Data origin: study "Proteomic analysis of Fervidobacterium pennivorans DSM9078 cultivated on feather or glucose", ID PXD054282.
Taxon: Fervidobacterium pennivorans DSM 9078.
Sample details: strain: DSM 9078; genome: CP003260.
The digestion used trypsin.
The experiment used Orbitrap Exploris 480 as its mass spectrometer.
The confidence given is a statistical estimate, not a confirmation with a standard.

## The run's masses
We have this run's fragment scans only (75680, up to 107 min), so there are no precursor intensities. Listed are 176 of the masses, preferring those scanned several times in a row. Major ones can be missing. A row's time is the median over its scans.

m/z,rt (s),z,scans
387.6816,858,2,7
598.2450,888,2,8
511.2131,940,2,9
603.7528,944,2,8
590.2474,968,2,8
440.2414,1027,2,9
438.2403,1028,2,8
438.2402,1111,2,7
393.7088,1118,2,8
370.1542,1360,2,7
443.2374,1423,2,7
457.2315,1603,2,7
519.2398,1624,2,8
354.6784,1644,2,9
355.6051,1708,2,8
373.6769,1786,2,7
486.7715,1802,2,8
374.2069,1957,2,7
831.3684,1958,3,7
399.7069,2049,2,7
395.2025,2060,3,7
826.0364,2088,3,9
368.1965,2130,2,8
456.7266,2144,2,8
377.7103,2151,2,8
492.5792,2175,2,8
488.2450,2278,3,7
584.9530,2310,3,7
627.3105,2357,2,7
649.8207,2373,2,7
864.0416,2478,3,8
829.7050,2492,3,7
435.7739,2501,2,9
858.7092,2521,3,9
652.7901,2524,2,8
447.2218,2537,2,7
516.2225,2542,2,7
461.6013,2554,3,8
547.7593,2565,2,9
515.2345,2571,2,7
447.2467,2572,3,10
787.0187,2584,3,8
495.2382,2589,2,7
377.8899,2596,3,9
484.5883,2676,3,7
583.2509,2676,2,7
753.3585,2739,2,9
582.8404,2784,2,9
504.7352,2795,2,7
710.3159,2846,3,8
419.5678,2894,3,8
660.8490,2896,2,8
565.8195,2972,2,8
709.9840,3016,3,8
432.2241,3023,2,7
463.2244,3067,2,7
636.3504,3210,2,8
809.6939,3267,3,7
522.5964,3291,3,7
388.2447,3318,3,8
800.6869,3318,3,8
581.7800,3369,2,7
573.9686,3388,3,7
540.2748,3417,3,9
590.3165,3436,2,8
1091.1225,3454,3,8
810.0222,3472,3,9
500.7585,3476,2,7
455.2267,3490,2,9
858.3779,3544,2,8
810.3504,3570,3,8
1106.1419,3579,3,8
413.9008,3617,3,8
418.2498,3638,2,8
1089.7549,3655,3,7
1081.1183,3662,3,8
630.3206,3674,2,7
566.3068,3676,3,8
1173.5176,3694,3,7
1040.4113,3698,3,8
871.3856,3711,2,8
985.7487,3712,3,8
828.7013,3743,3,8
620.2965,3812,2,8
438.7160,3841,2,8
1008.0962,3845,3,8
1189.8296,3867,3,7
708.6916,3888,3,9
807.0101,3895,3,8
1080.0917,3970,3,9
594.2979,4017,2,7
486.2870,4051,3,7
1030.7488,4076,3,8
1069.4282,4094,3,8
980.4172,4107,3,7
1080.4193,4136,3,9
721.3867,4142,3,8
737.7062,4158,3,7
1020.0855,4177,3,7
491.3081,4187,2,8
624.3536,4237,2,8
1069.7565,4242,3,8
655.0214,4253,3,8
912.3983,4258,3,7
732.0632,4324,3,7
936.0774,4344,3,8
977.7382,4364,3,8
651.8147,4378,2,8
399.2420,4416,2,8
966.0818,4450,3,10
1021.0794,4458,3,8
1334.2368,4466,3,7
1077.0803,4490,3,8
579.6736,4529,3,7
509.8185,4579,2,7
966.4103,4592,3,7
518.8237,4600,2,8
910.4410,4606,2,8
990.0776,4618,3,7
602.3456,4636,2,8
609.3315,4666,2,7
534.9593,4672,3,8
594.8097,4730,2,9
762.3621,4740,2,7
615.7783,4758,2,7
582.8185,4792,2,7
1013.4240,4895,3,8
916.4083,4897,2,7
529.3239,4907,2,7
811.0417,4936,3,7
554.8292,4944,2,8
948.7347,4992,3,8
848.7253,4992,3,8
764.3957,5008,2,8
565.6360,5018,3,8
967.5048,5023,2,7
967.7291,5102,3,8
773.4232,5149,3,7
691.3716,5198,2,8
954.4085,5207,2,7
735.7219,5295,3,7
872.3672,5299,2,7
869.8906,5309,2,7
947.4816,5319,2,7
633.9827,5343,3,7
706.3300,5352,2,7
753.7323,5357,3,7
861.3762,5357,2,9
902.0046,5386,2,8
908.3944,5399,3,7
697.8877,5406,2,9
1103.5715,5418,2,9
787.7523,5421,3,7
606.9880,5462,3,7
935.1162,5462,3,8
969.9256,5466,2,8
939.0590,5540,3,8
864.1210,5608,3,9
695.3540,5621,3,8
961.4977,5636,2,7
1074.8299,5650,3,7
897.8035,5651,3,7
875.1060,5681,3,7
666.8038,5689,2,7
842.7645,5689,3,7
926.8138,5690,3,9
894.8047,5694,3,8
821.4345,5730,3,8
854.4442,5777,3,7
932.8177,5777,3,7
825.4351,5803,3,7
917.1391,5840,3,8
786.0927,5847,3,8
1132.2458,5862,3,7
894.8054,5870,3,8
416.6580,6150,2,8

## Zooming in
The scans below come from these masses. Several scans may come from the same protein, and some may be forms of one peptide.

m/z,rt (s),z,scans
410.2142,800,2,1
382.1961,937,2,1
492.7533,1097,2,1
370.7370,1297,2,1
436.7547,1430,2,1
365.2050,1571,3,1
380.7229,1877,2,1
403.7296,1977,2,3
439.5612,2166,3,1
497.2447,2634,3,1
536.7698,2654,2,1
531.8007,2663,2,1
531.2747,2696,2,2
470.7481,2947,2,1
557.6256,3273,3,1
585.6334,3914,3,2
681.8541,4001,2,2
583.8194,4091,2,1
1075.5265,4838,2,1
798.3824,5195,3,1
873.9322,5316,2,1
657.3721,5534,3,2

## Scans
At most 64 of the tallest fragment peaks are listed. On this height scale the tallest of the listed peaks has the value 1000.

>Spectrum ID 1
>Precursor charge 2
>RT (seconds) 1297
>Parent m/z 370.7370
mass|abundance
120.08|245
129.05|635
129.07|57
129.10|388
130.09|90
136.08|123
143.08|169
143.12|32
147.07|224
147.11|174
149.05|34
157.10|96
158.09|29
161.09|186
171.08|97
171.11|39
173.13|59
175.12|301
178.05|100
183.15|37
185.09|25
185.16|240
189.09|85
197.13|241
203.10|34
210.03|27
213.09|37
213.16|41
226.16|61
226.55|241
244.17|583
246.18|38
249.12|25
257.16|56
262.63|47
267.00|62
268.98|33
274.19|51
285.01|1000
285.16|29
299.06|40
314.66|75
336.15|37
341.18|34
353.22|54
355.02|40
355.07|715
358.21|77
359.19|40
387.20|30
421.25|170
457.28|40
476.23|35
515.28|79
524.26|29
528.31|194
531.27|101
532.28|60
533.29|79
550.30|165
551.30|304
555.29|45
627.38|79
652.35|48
Matched peaks: 147.11 y1 +K | 244.17 y2 +P | 358.21 y3 +N | 457.28 y4 +V | 528.31 y5 +A | 627.38 y6 +V | 213.16 b2 +LV | 129.10 y1-H2O | 130.09 y1-NH3 | 226.16 y2-H2O | 341.18 y3-NH3 | 185.16 a2
ID: LVAVNPK (prob. 99%)
From: 2-amino-4-ketopentanoate thiolase (Ferpe_1991, H9UEU6)

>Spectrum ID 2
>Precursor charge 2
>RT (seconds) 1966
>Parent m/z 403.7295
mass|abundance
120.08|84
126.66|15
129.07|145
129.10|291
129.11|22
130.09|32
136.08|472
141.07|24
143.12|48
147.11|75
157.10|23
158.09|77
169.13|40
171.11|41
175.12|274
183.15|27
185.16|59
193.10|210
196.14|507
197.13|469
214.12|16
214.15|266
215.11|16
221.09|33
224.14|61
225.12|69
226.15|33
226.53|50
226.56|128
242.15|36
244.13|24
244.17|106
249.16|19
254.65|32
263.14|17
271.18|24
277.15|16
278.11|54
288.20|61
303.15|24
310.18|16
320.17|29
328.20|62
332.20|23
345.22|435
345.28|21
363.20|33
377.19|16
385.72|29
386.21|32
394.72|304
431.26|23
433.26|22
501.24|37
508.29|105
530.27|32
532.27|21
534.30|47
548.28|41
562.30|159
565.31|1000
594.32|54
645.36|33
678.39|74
Matched peaks: 175.12 y1 +R | 288.20 y2 +I | 345.22 y3 +G | 508.29 y4 +Y | 254.65 y4++ | 565.31 y5 +G | 678.39 y6 +I | 242.15 b2 +QI | 158.09 y1-NH3 | 328.20 y3-NH3 | 548.28 y5-NH3 | 224.14 b2-H2O | 225.12 b2-NH3 | 501.24 b5-H2O | 214.15 a2 | 271.18 a3 | 394.72 precursor-H2O++ | 143.12 internal IG-CO | 171.11 internal IG | 193.10 internal GY-CO | 221.09 internal GY | 278.11 internal GYG | 129.11 imm. R | 136.08 imm. Y
ID: QIGYGIR (prob. 99%)
From: Flagellar hook protein FlgE (Ferpe_0033, H9U9K2)

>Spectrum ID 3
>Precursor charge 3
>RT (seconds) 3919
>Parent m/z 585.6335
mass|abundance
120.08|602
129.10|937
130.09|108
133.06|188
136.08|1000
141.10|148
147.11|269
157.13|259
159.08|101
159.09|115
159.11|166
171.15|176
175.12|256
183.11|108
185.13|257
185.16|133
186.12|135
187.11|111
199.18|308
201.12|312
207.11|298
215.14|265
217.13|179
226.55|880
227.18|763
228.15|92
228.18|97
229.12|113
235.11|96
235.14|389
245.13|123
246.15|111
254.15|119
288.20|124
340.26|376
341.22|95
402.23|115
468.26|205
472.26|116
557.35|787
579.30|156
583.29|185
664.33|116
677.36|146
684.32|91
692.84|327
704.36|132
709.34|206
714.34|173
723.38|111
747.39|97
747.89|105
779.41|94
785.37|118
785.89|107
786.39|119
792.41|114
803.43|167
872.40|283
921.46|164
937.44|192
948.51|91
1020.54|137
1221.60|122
Matched peaks: 175.12 y1 +R | 579.30 y4 +WAF | 792.41 y6 +NV | 921.46 y7 +E | 1221.60 y10 +GDK | 692.84 y11++ +Y | 785.89 y13++ +SV | 185.13 b2 +LA | 684.32 y11-NH3++ | 254.15 b3-H2O | 157.13 a2 | 120.08 imm. F | 136.08 imm. Y | 159.09 imm. W | 786.39 y13++ iso1
ID: LASVYGDKENVWAFR (prob. 99%)
From: Flagellar hook protein FlgE (Ferpe_0033, H9U9K2)
Likely also present: DNC(+57.02)M(+15.99)SFLSAMDGVHR (3+, m/z 585.91): 468.26 y4 | 583.29 y5 | 714.34 y6 | 785.37 y7 | 872.40 y8

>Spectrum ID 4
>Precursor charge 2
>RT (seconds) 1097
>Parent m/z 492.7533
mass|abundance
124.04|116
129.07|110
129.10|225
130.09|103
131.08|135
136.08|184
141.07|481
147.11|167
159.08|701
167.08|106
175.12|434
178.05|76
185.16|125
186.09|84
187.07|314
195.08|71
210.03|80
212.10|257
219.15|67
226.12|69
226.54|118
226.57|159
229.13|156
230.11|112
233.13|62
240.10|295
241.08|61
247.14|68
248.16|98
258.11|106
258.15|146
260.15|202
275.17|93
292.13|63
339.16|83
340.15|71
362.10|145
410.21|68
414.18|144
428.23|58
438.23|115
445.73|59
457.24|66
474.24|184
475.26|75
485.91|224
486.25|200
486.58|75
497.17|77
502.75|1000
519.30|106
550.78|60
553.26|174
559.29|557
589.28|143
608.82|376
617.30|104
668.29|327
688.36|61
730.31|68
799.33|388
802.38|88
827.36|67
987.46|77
Matched peaks: 147.11 y1 +K | 248.16 y2 +T | 589.28 y5 +PED | 688.36 y6 +V | 457.24 y8++ +PQ | 129.10 y1-H2O | 130.09 y1-NH3 | 475.26 b5-H2O
ID: APQVPEDTK (prob. 90%)
From: 2-amino-4-ketopentanoate thiolase (Ferpe_1991, H9UEU6)

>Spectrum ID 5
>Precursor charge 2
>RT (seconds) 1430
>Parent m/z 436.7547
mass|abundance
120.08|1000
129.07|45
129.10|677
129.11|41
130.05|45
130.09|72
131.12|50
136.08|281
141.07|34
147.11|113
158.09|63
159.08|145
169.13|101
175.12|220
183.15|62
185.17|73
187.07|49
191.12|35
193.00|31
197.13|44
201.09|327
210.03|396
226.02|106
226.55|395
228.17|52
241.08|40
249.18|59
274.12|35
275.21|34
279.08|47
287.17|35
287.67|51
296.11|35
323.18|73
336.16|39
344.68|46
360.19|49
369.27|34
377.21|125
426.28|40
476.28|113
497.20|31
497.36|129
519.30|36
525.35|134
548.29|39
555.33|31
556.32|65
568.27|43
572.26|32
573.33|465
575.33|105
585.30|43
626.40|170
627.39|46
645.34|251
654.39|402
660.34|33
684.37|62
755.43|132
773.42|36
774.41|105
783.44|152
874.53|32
Matched peaks: 175.12 y1 +R | 548.29 y4 +LEM | 645.34 y5 +P | 323.18 y5++ | 228.17 b2 +KV | 158.09 y1-NH3 | 129.11 imm. R
ID: KVPLEMR (prob. 75%)
From: 2-amino-4-ketopentanoate thiolase (Ferpe_1991, H9UEU6), if the peptide is right
Likely also present: VKENNFPVTTR (3+, m/z 435.57): 377.21 y3 | 476.28 y4 | 573.33 y5 | 585.30 b5

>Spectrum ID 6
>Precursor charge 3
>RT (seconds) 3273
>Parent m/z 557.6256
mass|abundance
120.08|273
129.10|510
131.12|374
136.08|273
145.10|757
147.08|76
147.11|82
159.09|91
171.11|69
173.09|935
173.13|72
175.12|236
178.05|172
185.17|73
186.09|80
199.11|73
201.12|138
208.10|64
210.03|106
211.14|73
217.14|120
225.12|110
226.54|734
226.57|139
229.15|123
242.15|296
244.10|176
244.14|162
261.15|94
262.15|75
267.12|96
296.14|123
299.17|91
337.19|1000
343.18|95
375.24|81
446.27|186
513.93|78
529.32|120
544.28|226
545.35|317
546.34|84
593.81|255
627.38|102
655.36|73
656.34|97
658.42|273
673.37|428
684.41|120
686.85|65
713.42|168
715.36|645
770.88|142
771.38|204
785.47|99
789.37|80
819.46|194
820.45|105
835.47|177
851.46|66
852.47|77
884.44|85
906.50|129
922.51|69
Matched peaks: 175.12 y1 +R | 673.37 y6 | 337.19 y6++ | 544.28 y10++ | 593.81 y11++ +V | 686.85 y12++ +W | 715.36 y13++ +G | 242.15 b2 +LQ | 299.17 b3 +G | 655.36 b6 +WVA | 656.34 y6-NH3 | 770.88 y14-NH3++ | 225.12 b2-NH3 | 343.18 internal GWV | 159.09 imm. W | 771.38 y14-NH3++ iso1
ID: LQGWVAEVDPTSGRR (prob. 99%)
From: Flagellar hook protein FlgE (Ferpe_0033, H9U9K2)

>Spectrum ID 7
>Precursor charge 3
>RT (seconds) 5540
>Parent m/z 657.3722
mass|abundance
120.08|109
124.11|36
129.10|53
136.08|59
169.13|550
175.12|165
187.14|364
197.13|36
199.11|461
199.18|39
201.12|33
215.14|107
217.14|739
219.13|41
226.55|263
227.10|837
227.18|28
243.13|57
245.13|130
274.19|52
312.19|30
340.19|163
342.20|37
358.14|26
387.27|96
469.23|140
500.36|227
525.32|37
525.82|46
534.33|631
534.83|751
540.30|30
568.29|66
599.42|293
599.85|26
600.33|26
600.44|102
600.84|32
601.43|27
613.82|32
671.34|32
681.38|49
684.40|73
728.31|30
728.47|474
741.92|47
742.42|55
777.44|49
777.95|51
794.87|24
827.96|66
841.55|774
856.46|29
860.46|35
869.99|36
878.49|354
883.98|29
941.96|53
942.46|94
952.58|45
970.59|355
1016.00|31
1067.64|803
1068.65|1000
Matched peaks: 175.12 y1 +R | 684.40 y11++ | 741.92 y12++ +D | 777.44 y13++ +A | 827.96 y14++ +T | 878.49 y15++ +T | 215.14 b2 +TI | 869.99 y15-NH3++ | 197.13 b2-H2O | 187.14 a2 | 742.42 y12++ iso1 | 777.95 y13++ iso1
ID: TITTADQILQEVVNLRR (prob. 90%)
From: Flagellar hook protein FlgE (Ferpe_0033, H9U9K2)
Likely also present: IMPEIEVLIVR (2+, m/z 656.39): 245.13 b2 | 274.19 y2 | 387.27 y3 | 500.36 y4 | 599.42 y5 | 728.47 y6 | 841.55 y7 | 970.59 y8 | 1067.64 y9

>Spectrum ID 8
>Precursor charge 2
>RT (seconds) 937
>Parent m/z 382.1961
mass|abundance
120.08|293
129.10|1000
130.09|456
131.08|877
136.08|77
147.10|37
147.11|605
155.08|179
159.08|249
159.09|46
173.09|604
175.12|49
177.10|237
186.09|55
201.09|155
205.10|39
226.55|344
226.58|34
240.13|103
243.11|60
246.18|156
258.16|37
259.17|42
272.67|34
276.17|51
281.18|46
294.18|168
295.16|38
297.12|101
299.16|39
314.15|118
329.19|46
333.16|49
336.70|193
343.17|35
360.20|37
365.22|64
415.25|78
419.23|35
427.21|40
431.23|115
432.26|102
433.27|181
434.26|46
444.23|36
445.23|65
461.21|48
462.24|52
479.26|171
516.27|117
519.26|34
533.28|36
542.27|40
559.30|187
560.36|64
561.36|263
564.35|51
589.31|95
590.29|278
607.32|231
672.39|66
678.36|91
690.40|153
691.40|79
Matched peaks: no ion series assigned
ID: no confident match

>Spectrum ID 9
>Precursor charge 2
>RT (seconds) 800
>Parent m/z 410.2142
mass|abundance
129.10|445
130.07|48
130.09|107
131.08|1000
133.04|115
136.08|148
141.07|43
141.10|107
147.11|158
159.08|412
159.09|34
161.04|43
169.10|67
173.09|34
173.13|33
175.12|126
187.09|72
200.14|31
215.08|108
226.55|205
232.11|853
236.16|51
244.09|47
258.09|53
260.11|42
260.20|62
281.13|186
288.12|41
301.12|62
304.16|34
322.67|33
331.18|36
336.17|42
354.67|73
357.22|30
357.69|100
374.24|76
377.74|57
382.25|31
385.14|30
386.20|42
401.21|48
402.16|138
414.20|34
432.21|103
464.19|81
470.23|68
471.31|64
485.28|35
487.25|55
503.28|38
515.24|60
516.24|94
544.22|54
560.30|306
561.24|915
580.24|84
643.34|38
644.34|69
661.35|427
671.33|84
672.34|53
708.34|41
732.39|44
Matched peaks: 147.11 y1 +K | 260.20 y2 +I | 374.24 y3 +N | 503.28 y4 +E | 560.30 y5 +G | 661.35 y6 +T | 331.18 y6++ | 732.39 y7 +A | 159.08 b2 +SA | 129.10 y1-H2O | 130.09 y1-NH3 | 357.22 y3-NH3 | 485.28 y4-H2O | 643.34 y6-H2O | 644.34 y6-NH3 | 322.67 y6-NH3++ | 357.69 y7-H2O++ | 141.07 b2-H2O | 131.08 a2 | 401.21 precursor-H2O++ | 288.12 internal TGE | 301.12 internal GEN | 402.16 internal TGEN | 414.20 internal GENI
ID: SATGENIK (prob. 99%)
From: Flagellar hook protein FlgE (Ferpe_0033, H9U9K2)

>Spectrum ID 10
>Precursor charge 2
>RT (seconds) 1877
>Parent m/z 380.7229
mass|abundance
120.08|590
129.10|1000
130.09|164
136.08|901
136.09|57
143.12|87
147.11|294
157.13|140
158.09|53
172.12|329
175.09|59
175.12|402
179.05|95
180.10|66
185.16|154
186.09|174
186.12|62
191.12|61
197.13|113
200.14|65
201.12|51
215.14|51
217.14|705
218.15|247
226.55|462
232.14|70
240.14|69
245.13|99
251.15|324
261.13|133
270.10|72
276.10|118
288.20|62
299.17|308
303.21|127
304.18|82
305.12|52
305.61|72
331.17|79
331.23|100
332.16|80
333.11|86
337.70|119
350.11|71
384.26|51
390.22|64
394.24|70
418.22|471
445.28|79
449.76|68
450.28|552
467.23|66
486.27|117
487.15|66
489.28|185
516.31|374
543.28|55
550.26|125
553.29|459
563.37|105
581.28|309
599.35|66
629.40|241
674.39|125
Matched peaks: 147.11 y1 +K | 218.15 y2 +A | 331.23 y3 +L | 445.28 y4 +N | 516.31 y5 +A | 629.40 y6 +L | 245.13 b2 +ML | 129.10 y1-H2O | 130.09 y1-NH3 | 200.14 y2-H2O | 201.12 y2-NH3 | 217.14 a2
ID: MLANLAK (prob. 99%)
From: 2-amino-4-ketopentanoate thiolase (Ferpe_1991, H9UEU6)

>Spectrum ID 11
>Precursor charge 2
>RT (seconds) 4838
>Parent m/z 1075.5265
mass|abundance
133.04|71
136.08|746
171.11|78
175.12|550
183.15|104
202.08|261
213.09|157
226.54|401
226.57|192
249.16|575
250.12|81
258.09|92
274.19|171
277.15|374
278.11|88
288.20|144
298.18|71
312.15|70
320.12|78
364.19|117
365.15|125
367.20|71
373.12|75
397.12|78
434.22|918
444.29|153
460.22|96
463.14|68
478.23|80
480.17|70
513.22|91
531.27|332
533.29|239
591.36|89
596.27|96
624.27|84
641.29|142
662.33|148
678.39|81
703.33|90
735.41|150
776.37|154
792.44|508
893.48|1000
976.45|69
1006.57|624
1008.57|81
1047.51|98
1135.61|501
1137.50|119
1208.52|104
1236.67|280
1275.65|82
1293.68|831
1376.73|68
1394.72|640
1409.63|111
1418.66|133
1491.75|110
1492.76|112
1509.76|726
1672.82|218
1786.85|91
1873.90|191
Matched peaks: 175.12 y1 +R | 288.20 y2 +L | 444.29 y4 +GV | 591.36 y5 +F | 678.39 y6 +S | 735.41 y7 +G | 792.44 y8 +G | 893.48 y9 +T | 1006.57 y10 +I | 1135.61 y11 +E | 1236.67 y12 +T | 1293.68 y13 +G | 1394.72 y14 +T | 1509.76 y15 +D | 1672.82 y16 +Y | 1786.85 y17 +N | 1873.90 y18 +S | 277.15 b2 +YL | 364.19 b3 +S | 478.23 b4 +N | 641.29 b5 +Y | 1275.65 y13-H2O | 1376.73 y14-H2O | 1491.75 y15-H2O | 460.22 b4-H2O | 624.27 b5-NH3 | 249.16 a2 | 202.08 internal SN | 250.12 internal NY-CO | 278.11 internal NY | 365.15 internal SNY | 480.17 internal SNYD | 136.08 imm. Y | 1492.76 y15-H2O iso1
ID: YLSNYDTGTEITGGSFGVLR (prob. 99%)
From: Flagellar hook protein FlgE (Ferpe_0033, H9U9K2)

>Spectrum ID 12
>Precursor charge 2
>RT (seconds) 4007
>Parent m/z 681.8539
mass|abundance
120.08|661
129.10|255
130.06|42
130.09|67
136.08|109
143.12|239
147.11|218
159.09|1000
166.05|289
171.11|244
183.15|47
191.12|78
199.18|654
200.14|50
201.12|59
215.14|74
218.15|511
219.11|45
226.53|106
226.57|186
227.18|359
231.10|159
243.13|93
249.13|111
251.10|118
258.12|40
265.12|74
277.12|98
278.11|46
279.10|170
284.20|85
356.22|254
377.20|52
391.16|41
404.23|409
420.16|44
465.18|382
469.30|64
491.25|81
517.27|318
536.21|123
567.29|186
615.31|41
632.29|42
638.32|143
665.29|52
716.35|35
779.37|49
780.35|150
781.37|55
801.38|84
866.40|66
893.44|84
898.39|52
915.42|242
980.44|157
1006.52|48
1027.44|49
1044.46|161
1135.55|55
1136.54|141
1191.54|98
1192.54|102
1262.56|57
Matched peaks: 517.27 y5 | 632.29 y6 +D | 779.37 y7 +F | 866.40 y8 +S | 980.44 y9 +N | 1136.54 y11 +GV | 227.18 b2 +LL | 284.20 b3 +G | 199.18 a2 | 120.08 imm. F
ID: LLGVNSFDPSTGR (prob. 99%)
From: Flagellar hook protein FlgE (Ferpe_0033, H9U9K2)
Likely also present: VAFENYFNTEK (2+, m/z 681.32): 147.11 y1 | 171.11 b2 | 377.20 y3 | 491.25 y4 | 638.32 y5 | 801.38 y6 | 915.42 y7 | 1044.46 y8 | 1191.54 y9

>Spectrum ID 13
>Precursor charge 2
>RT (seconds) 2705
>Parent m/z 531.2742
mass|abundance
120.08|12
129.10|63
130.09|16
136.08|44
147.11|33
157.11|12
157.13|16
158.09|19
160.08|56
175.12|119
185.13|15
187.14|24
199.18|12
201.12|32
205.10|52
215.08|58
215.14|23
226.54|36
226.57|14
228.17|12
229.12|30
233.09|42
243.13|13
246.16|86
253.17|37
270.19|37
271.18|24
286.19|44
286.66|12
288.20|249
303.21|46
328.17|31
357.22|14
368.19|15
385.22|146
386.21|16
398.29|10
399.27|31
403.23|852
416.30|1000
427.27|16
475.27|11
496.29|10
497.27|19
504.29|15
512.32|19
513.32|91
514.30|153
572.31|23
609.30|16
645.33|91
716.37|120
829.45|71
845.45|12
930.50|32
Matched peaks: 175.12 y1 +R | 246.16 y2 +A | 645.33 y6 | 716.37 y7 +A | 829.45 y8 +L | 930.50 y9 +T | 233.09 b2 +MT | 157.11 y1-H2O | 158.09 y1-NH3 | 215.08 b2-H2O | 328.17 b3-H2O | 205.10 a2
ID: MTLAGNLDAR (prob. 99%)
From: Flagellar hook protein FlgE (Ferpe_0033, H9U9K2)

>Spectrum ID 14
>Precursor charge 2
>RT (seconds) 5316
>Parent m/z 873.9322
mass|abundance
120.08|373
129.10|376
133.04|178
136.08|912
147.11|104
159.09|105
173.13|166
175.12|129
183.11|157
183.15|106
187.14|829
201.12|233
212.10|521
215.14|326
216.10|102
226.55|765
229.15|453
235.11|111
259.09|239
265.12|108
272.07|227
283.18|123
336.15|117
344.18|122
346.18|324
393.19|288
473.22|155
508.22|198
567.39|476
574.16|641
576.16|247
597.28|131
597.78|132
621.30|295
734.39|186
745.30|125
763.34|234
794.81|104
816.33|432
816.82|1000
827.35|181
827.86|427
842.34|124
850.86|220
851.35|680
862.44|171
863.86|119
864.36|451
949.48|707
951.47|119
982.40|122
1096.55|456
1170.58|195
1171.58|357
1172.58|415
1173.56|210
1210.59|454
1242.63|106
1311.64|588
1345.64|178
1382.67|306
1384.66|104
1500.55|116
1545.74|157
Matched peaks: 175.12 y1 +R | 393.19 y3 +MS | 508.22 y4 +D | 621.30 y5 +L | 734.39 y6 +I | 862.44 y7 +Q | 949.48 y8 +S | 1096.55 y9 +F | 1210.59 y10 +N | 1311.64 y11 +T | 1382.67 y12 +A | 1545.74 y13 +Y | 201.12 b2 +VT | 597.28 y10-NH3++ | 183.11 b2-H2O | 346.18 b3-H2O | 173.13 a2 | 336.15 internal TYA | 120.08 imm. F | 136.08 imm. Y | 597.78 y10-NH3++ iso1
ID: VTYATNFSQILDMSR at M+1 (prob. 99%)
From: Flagellar hook protein FlgE (Ferpe_0033, H9U9K2)

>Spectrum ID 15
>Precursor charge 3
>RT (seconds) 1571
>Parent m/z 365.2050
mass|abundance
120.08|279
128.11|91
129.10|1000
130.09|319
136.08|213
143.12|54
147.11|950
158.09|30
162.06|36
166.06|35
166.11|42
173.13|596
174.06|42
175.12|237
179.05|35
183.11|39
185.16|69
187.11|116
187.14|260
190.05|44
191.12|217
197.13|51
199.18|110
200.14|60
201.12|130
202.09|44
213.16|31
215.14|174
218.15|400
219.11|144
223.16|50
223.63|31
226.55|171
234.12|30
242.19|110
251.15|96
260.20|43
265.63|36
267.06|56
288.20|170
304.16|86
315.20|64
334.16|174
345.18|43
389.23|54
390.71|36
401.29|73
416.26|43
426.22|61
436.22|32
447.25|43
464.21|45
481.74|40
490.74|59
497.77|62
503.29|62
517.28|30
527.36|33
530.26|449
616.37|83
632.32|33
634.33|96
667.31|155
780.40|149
Matched peaks: 175.12 y1 +R | 304.16 y2 +E | 530.26 y4 +PE | 265.63 y4++ | 667.31 y5 +H | 334.16 y5++ | 780.40 y6 +L | 390.71 y6++ | 447.25 y7++ +I | 497.77 y8++ +T | 201.12 b2 +VT | 158.09 y1-NH3 | 183.11 b2-H2O | 173.13 a2
ID: VTILHPEER (prob. 99%)
From: 2-amino-4-ketopentanoate thiolase (Ferpe_1991, H9UEU6)

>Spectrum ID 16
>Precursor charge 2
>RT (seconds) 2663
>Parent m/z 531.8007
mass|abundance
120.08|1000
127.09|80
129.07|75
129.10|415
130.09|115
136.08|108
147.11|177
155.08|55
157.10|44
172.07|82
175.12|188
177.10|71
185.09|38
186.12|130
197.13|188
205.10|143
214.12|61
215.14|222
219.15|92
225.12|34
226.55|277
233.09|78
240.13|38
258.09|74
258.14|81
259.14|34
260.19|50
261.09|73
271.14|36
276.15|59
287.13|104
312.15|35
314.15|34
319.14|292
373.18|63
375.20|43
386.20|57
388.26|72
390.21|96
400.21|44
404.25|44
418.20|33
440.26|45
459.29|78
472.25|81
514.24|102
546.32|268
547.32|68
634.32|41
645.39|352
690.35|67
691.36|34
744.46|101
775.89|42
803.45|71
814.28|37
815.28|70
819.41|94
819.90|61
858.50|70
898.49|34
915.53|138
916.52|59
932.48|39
Matched peaks: 147.11 y1 +K | 260.19 y2 +I | 388.26 y4 +GA | 459.29 y5 +A | 546.32 y6 +S | 645.39 y7 +V | 744.46 y8 +V | 858.50 y9 +N | 915.53 y10 +G | 205.10 b2 +FG | 319.14 b3 +N | 129.10 y1-H2O | 130.09 y1-NH3 | 177.10 a2 | 129.07 internal AG | 172.07 internal GN | 186.12 internal NV-CO | 214.12 internal NV | 240.13 internal VSA-H2O | 258.14 internal VSA | 271.14 internal GNV | 287.13 internal SAGA | 120.08 imm. F
ID: FGNVVSAGAIK (prob. 99%)
From: Flagellar hook protein FlgE (Ferpe_0033, H9U9K2)

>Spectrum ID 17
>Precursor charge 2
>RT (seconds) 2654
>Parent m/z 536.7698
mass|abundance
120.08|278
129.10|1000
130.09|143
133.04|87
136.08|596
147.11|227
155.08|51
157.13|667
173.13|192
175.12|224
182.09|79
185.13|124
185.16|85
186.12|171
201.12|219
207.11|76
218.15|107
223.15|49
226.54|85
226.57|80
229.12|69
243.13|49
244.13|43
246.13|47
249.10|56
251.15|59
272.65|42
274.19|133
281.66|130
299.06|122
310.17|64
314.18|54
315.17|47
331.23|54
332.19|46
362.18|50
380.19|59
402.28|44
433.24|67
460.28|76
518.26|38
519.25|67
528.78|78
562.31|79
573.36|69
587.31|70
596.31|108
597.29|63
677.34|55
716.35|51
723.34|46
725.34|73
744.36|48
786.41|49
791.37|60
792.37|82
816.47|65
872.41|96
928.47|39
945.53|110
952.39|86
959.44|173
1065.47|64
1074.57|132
Matched peaks: 147.11 y1 +K | 332.19 y3 +QG | 433.24 y4 +T | 596.31 y5 +Y | 725.34 y6 +E | 872.41 y7 +F | 959.44 y8 +S | 201.12 b2 +IS | 129.10 y1-H2O | 130.09 y1-NH3 | 186.12 y2-H2O | 314.18 y3-H2O | 315.17 y3-NH3 | 723.34 b6-H2O | 173.13 a2 | 120.08 imm. F | 136.08 imm. Y
ID: ISFEYTQGK (prob. 99%)
From: Flagellar hook protein FlgE (Ferpe_0033, H9U9K2)

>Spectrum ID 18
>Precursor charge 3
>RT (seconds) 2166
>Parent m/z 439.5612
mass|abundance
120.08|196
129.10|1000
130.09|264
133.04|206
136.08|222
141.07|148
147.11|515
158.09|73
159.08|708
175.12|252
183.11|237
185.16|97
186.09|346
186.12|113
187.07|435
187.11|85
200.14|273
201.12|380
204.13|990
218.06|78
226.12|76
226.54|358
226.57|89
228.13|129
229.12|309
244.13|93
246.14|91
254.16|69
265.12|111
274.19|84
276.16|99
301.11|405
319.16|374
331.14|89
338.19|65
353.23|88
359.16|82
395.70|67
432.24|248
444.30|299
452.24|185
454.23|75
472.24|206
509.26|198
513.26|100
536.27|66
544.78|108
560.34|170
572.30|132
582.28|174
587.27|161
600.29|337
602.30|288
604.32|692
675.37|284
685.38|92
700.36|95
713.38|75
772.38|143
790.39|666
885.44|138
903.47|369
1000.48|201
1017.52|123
Matched peaks: 147.11 y1 +K | 204.13 y2 +G | 319.16 y3 +D | 432.24 y4 +I | 560.34 y5 +K | 675.37 y6 +D | 338.19 y6++ | 790.39 y7 +D | 395.70 y7++ | 903.47 y8 +L | 452.24 y8++ | 1017.52 y9 +N | 509.26 y9++ | 544.78 y10++ +A | 229.12 b2 +ID | 129.10 y1-H2O | 130.09 y1-NH3 | 186.12 y2-H2O | 187.11 y2-NH3 | 772.38 y7-H2O | 536.27 y10-NH3++ | 201.12 a2 | 158.09 internal AN-CO | 159.08 internal DA-CO | 186.09 internal AN | 187.07 internal DA | 200.14 internal NL-CO | 228.13 internal NL | 244.13 internal DK | 301.11 internal DAN | 359.16 internal DDK | 472.24 internal LDDK
ID: IDANLDDKIDGK (prob. 99%)
From: Flagellar hook protein FlgE (Ferpe_0033, H9U9K2)
Likely also present: RPVC(+57.02)SIC(+57.02)GIVR (3+, m/z 439.57): 175.12 y1 | 274.19 y2 | 353.23 b3 | 444.30 y4 | 513.26 b4 | 600.29 b5 | 604.32 y5 | 713.38 b6

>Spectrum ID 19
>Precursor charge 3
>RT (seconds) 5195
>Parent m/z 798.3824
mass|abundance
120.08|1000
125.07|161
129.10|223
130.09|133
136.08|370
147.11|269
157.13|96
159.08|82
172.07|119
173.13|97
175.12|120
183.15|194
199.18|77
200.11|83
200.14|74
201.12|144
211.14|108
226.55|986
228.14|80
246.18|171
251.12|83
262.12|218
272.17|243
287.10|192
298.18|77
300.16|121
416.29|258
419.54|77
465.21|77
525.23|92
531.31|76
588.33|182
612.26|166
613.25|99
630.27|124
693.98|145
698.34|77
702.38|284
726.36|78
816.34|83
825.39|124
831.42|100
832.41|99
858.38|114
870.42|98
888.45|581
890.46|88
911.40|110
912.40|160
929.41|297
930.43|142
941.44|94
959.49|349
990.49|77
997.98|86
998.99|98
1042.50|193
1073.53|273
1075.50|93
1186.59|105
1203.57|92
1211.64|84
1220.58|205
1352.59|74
Matched peaks: 147.11 y1 +K | 246.18 y2 +V | 416.29 y4 +GI | 531.31 y5 +D | 588.33 y6 +G | 702.38 y7 +N | 831.42 y8 +E | 888.45 y9 +G | 959.49 y10 +A | 1073.53 y11 +N | 1220.58 y12 +F | 201.12 b2 +IS | 630.27 b6 | 858.38 b8 +ID | 929.41 b9 +A | 1042.50 b10 +I | 129.10 y1-H2O | 130.09 y1-NH3 | 870.42 y9-H2O | 1203.57 y12-NH3 | 612.26 b6-H2O | 613.25 b6-NH3 | 911.40 b9-H2O | 912.40 b9-NH3 | 173.13 a2 | 172.07 internal NG | 200.14 internal NI-CO | 228.14 internal NI | 262.12 internal FN | 287.10 internal NGD | 120.08 imm. F
ID: ISEGENIDAIMFNAGENGDGIVK (prob. 99%)
From: Flagellar hook protein FlgE (Ferpe_0033, H9U9K2)

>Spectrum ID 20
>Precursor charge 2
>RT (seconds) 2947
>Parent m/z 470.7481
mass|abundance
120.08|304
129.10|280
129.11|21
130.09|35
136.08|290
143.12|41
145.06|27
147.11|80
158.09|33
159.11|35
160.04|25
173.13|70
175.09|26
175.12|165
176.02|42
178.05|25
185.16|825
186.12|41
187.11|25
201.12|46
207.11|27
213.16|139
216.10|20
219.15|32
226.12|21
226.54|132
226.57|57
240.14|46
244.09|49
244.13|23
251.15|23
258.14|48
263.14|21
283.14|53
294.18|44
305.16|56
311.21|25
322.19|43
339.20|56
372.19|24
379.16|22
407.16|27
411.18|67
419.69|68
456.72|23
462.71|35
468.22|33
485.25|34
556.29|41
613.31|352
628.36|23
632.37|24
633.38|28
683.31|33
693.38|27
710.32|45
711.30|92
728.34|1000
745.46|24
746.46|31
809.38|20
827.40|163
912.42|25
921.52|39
Matched peaks: 175.12 y1 +R | 322.19 y2 +F | 485.25 y3 +Y | 613.31 y4 +Q | 728.34 y5 +D | 213.16 b2 +VL | 158.09 y1-NH3 | 305.16 y2-NH3 | 468.22 y3-NH3 | 710.32 y5-H2O | 711.30 y5-NH3 | 185.16 a2 | 216.10 internal DQ-CO | 244.09 internal DQ | 407.16 internal DQY | 120.08 imm. F | 129.11 imm. R | 136.08 imm. Y
ID: VLDQYFR (prob. 98%)
From: Transcriptional regulator (Ferpe_0437, H9UAN4)

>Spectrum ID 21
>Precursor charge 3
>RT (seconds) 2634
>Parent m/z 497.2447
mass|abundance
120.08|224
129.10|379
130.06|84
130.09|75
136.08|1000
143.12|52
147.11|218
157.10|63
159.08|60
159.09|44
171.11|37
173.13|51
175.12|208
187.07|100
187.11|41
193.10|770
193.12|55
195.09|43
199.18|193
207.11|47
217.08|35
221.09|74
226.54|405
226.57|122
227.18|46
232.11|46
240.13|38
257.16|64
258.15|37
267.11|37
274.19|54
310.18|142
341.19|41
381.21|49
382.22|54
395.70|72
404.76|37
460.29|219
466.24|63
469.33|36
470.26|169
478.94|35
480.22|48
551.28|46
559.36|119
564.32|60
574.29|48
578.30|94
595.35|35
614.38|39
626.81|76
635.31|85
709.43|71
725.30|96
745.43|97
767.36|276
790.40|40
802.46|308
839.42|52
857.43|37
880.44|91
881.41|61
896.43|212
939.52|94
Matched peaks: 175.12 y1 +R | 274.19 y2 +V | 460.29 y4 +SV | 559.36 y5 +V | 745.43 y6 +W | 802.46 y7 +G | 939.52 y8 +H | 470.26 y8++ | 578.30 y10++ +SE | 635.31 y11++ +N | 221.09 b2 +GY | 257.16 y2-NH3 | 626.81 y11-NH3++ | 193.10 a2 | 187.11 internal VS | 195.09 internal HG | 217.08 internal SE | 267.11 internal EH | 136.08 imm. Y | 159.09 imm. W
ID: GYNSEHGWVSVVR (prob. 99%)
From: Transcriptional regulator (Ferpe_0437, H9UAN4)

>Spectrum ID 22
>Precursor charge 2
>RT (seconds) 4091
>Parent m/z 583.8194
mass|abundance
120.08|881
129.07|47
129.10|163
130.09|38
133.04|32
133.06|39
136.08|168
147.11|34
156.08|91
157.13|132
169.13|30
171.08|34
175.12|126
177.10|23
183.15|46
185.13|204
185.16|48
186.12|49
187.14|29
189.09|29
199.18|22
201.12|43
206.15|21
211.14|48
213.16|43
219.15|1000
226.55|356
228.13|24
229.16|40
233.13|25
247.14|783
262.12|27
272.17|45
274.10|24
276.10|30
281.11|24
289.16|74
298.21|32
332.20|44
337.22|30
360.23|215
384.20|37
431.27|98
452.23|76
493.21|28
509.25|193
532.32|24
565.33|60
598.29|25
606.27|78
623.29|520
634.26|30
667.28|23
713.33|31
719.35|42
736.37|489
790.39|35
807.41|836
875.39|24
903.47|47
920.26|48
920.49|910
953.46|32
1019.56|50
Matched peaks: 175.12 y1 +R | 289.16 y3 +GG | 452.23 y4 +Y | 509.25 y5 +G | 623.29 y6 +N | 736.37 y7 +I | 807.41 y8 +A | 920.49 y9 +I | 1019.56 y10 +V | 247.14 b2 +FV | 360.23 b3 +I | 431.27 b4 +A | 606.27 y6-NH3 | 719.35 y7-NH3 | 790.39 y8-NH3 | 903.47 y9-NH3 | 219.15 a2 | 157.13 internal IA-CO | 185.13 internal IA | 185.16 internal VI-CO | 213.16 internal VI | 228.13 internal IN | 298.21 internal IAI | 120.08 imm. F | 136.08 imm. Y
ID: FVIAINGYGGR (prob. 99%)
From: Flagellar hook protein FlgE (Ferpe_0033, H9U9K2)

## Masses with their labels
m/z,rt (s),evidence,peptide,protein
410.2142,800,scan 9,SATGENIK,Flagellar hook protein FlgE (H9U9K2)
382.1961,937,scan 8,not assigned,-
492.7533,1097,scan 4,APQVPEDTK,2-amino-4-ketopentanoate thiolase (H9UEU6)
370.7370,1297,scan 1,LVAVNPK,2-amino-4-ketopentanoate thiolase (H9UEU6)
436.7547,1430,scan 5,KVPLEMR (uncertain),"2-amino-4-ketopentanoate thiolase (H9UEU6), if the peptide is right"
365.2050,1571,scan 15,VTILHPEER,2-amino-4-ketopentanoate thiolase (H9UEU6)
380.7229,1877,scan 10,MLANLAK,2-amino-4-ketopentanoate thiolase (H9UEU6)
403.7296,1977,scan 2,QIGYGIR,Flagellar hook protein FlgE (H9U9K2)
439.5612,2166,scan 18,IDANLDDKIDGK,Flagellar hook protein FlgE (H9U9K2)
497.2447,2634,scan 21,GYNSEHGWVSVVR,Transcriptional regulator (H9UAN4)
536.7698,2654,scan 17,ISFEYTQGK,Flagellar hook protein FlgE (H9U9K2)
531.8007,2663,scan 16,FGNVVSAGAIK,Flagellar hook protein FlgE (H9U9K2)
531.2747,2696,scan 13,MTLAGNLDAR,Flagellar hook protein FlgE (H9U9K2)
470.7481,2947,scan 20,VLDQYFR,Transcriptional regulator (H9UAN4)
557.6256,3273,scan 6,LQGWVAEVDPTSGRR,Flagellar hook protein FlgE (H9U9K2)
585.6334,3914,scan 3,LASVYGDKENVWAFR,Flagellar hook protein FlgE (H9U9K2)
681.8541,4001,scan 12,LLGVNSFDPSTGR,Flagellar hook protein FlgE (H9U9K2)
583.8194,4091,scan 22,FVIAINGYGGR,Flagellar hook protein FlgE (H9U9K2)
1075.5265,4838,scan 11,YLSNYDTGTEITGGSFGVLR,Flagellar hook protein FlgE (H9U9K2)
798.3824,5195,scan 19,ISEGENIDAIMFNAGENGDGIVK,Flagellar hook protein FlgE (H9U9K2)
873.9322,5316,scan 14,VTYATNFSQILDMSR at M+1,Flagellar hook protein FlgE (H9U9K2)
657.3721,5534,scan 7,TITTADQILQEVVNLRR,Flagellar hook protein FlgE (H9U9K2)

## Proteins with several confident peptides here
- Scans 1, 4, 10 and 15: 4 peptides of 2-amino-4-ketopentanoate thiolase (Ferpe_1991, H9UEU6). These scans cover residues 1-7, 16-33 and 70-76 of its 107 residues. Scan 5 may belong here too.
- Scans 2, 3, 6, 7, 9, 11, 12, 13, 14, 16, 17, 18, 19 and 22: 14 peptides of Flagellar hook protein FlgE (Ferpe_0033, H9U9K2). These scans cover residues 38-52, 65-71, 134-148, 175-184, 190-200, 229-240, 248-258, 425-433, 539-553, 556-583, 590-625 and 754-770 of its 770 residues.
- Scans 20 and 21: 2 peptides of Transcriptional regulator (Ferpe_0437, H9UAN4). These scans cover residues 107-113 and 219-231 of its 335 residues.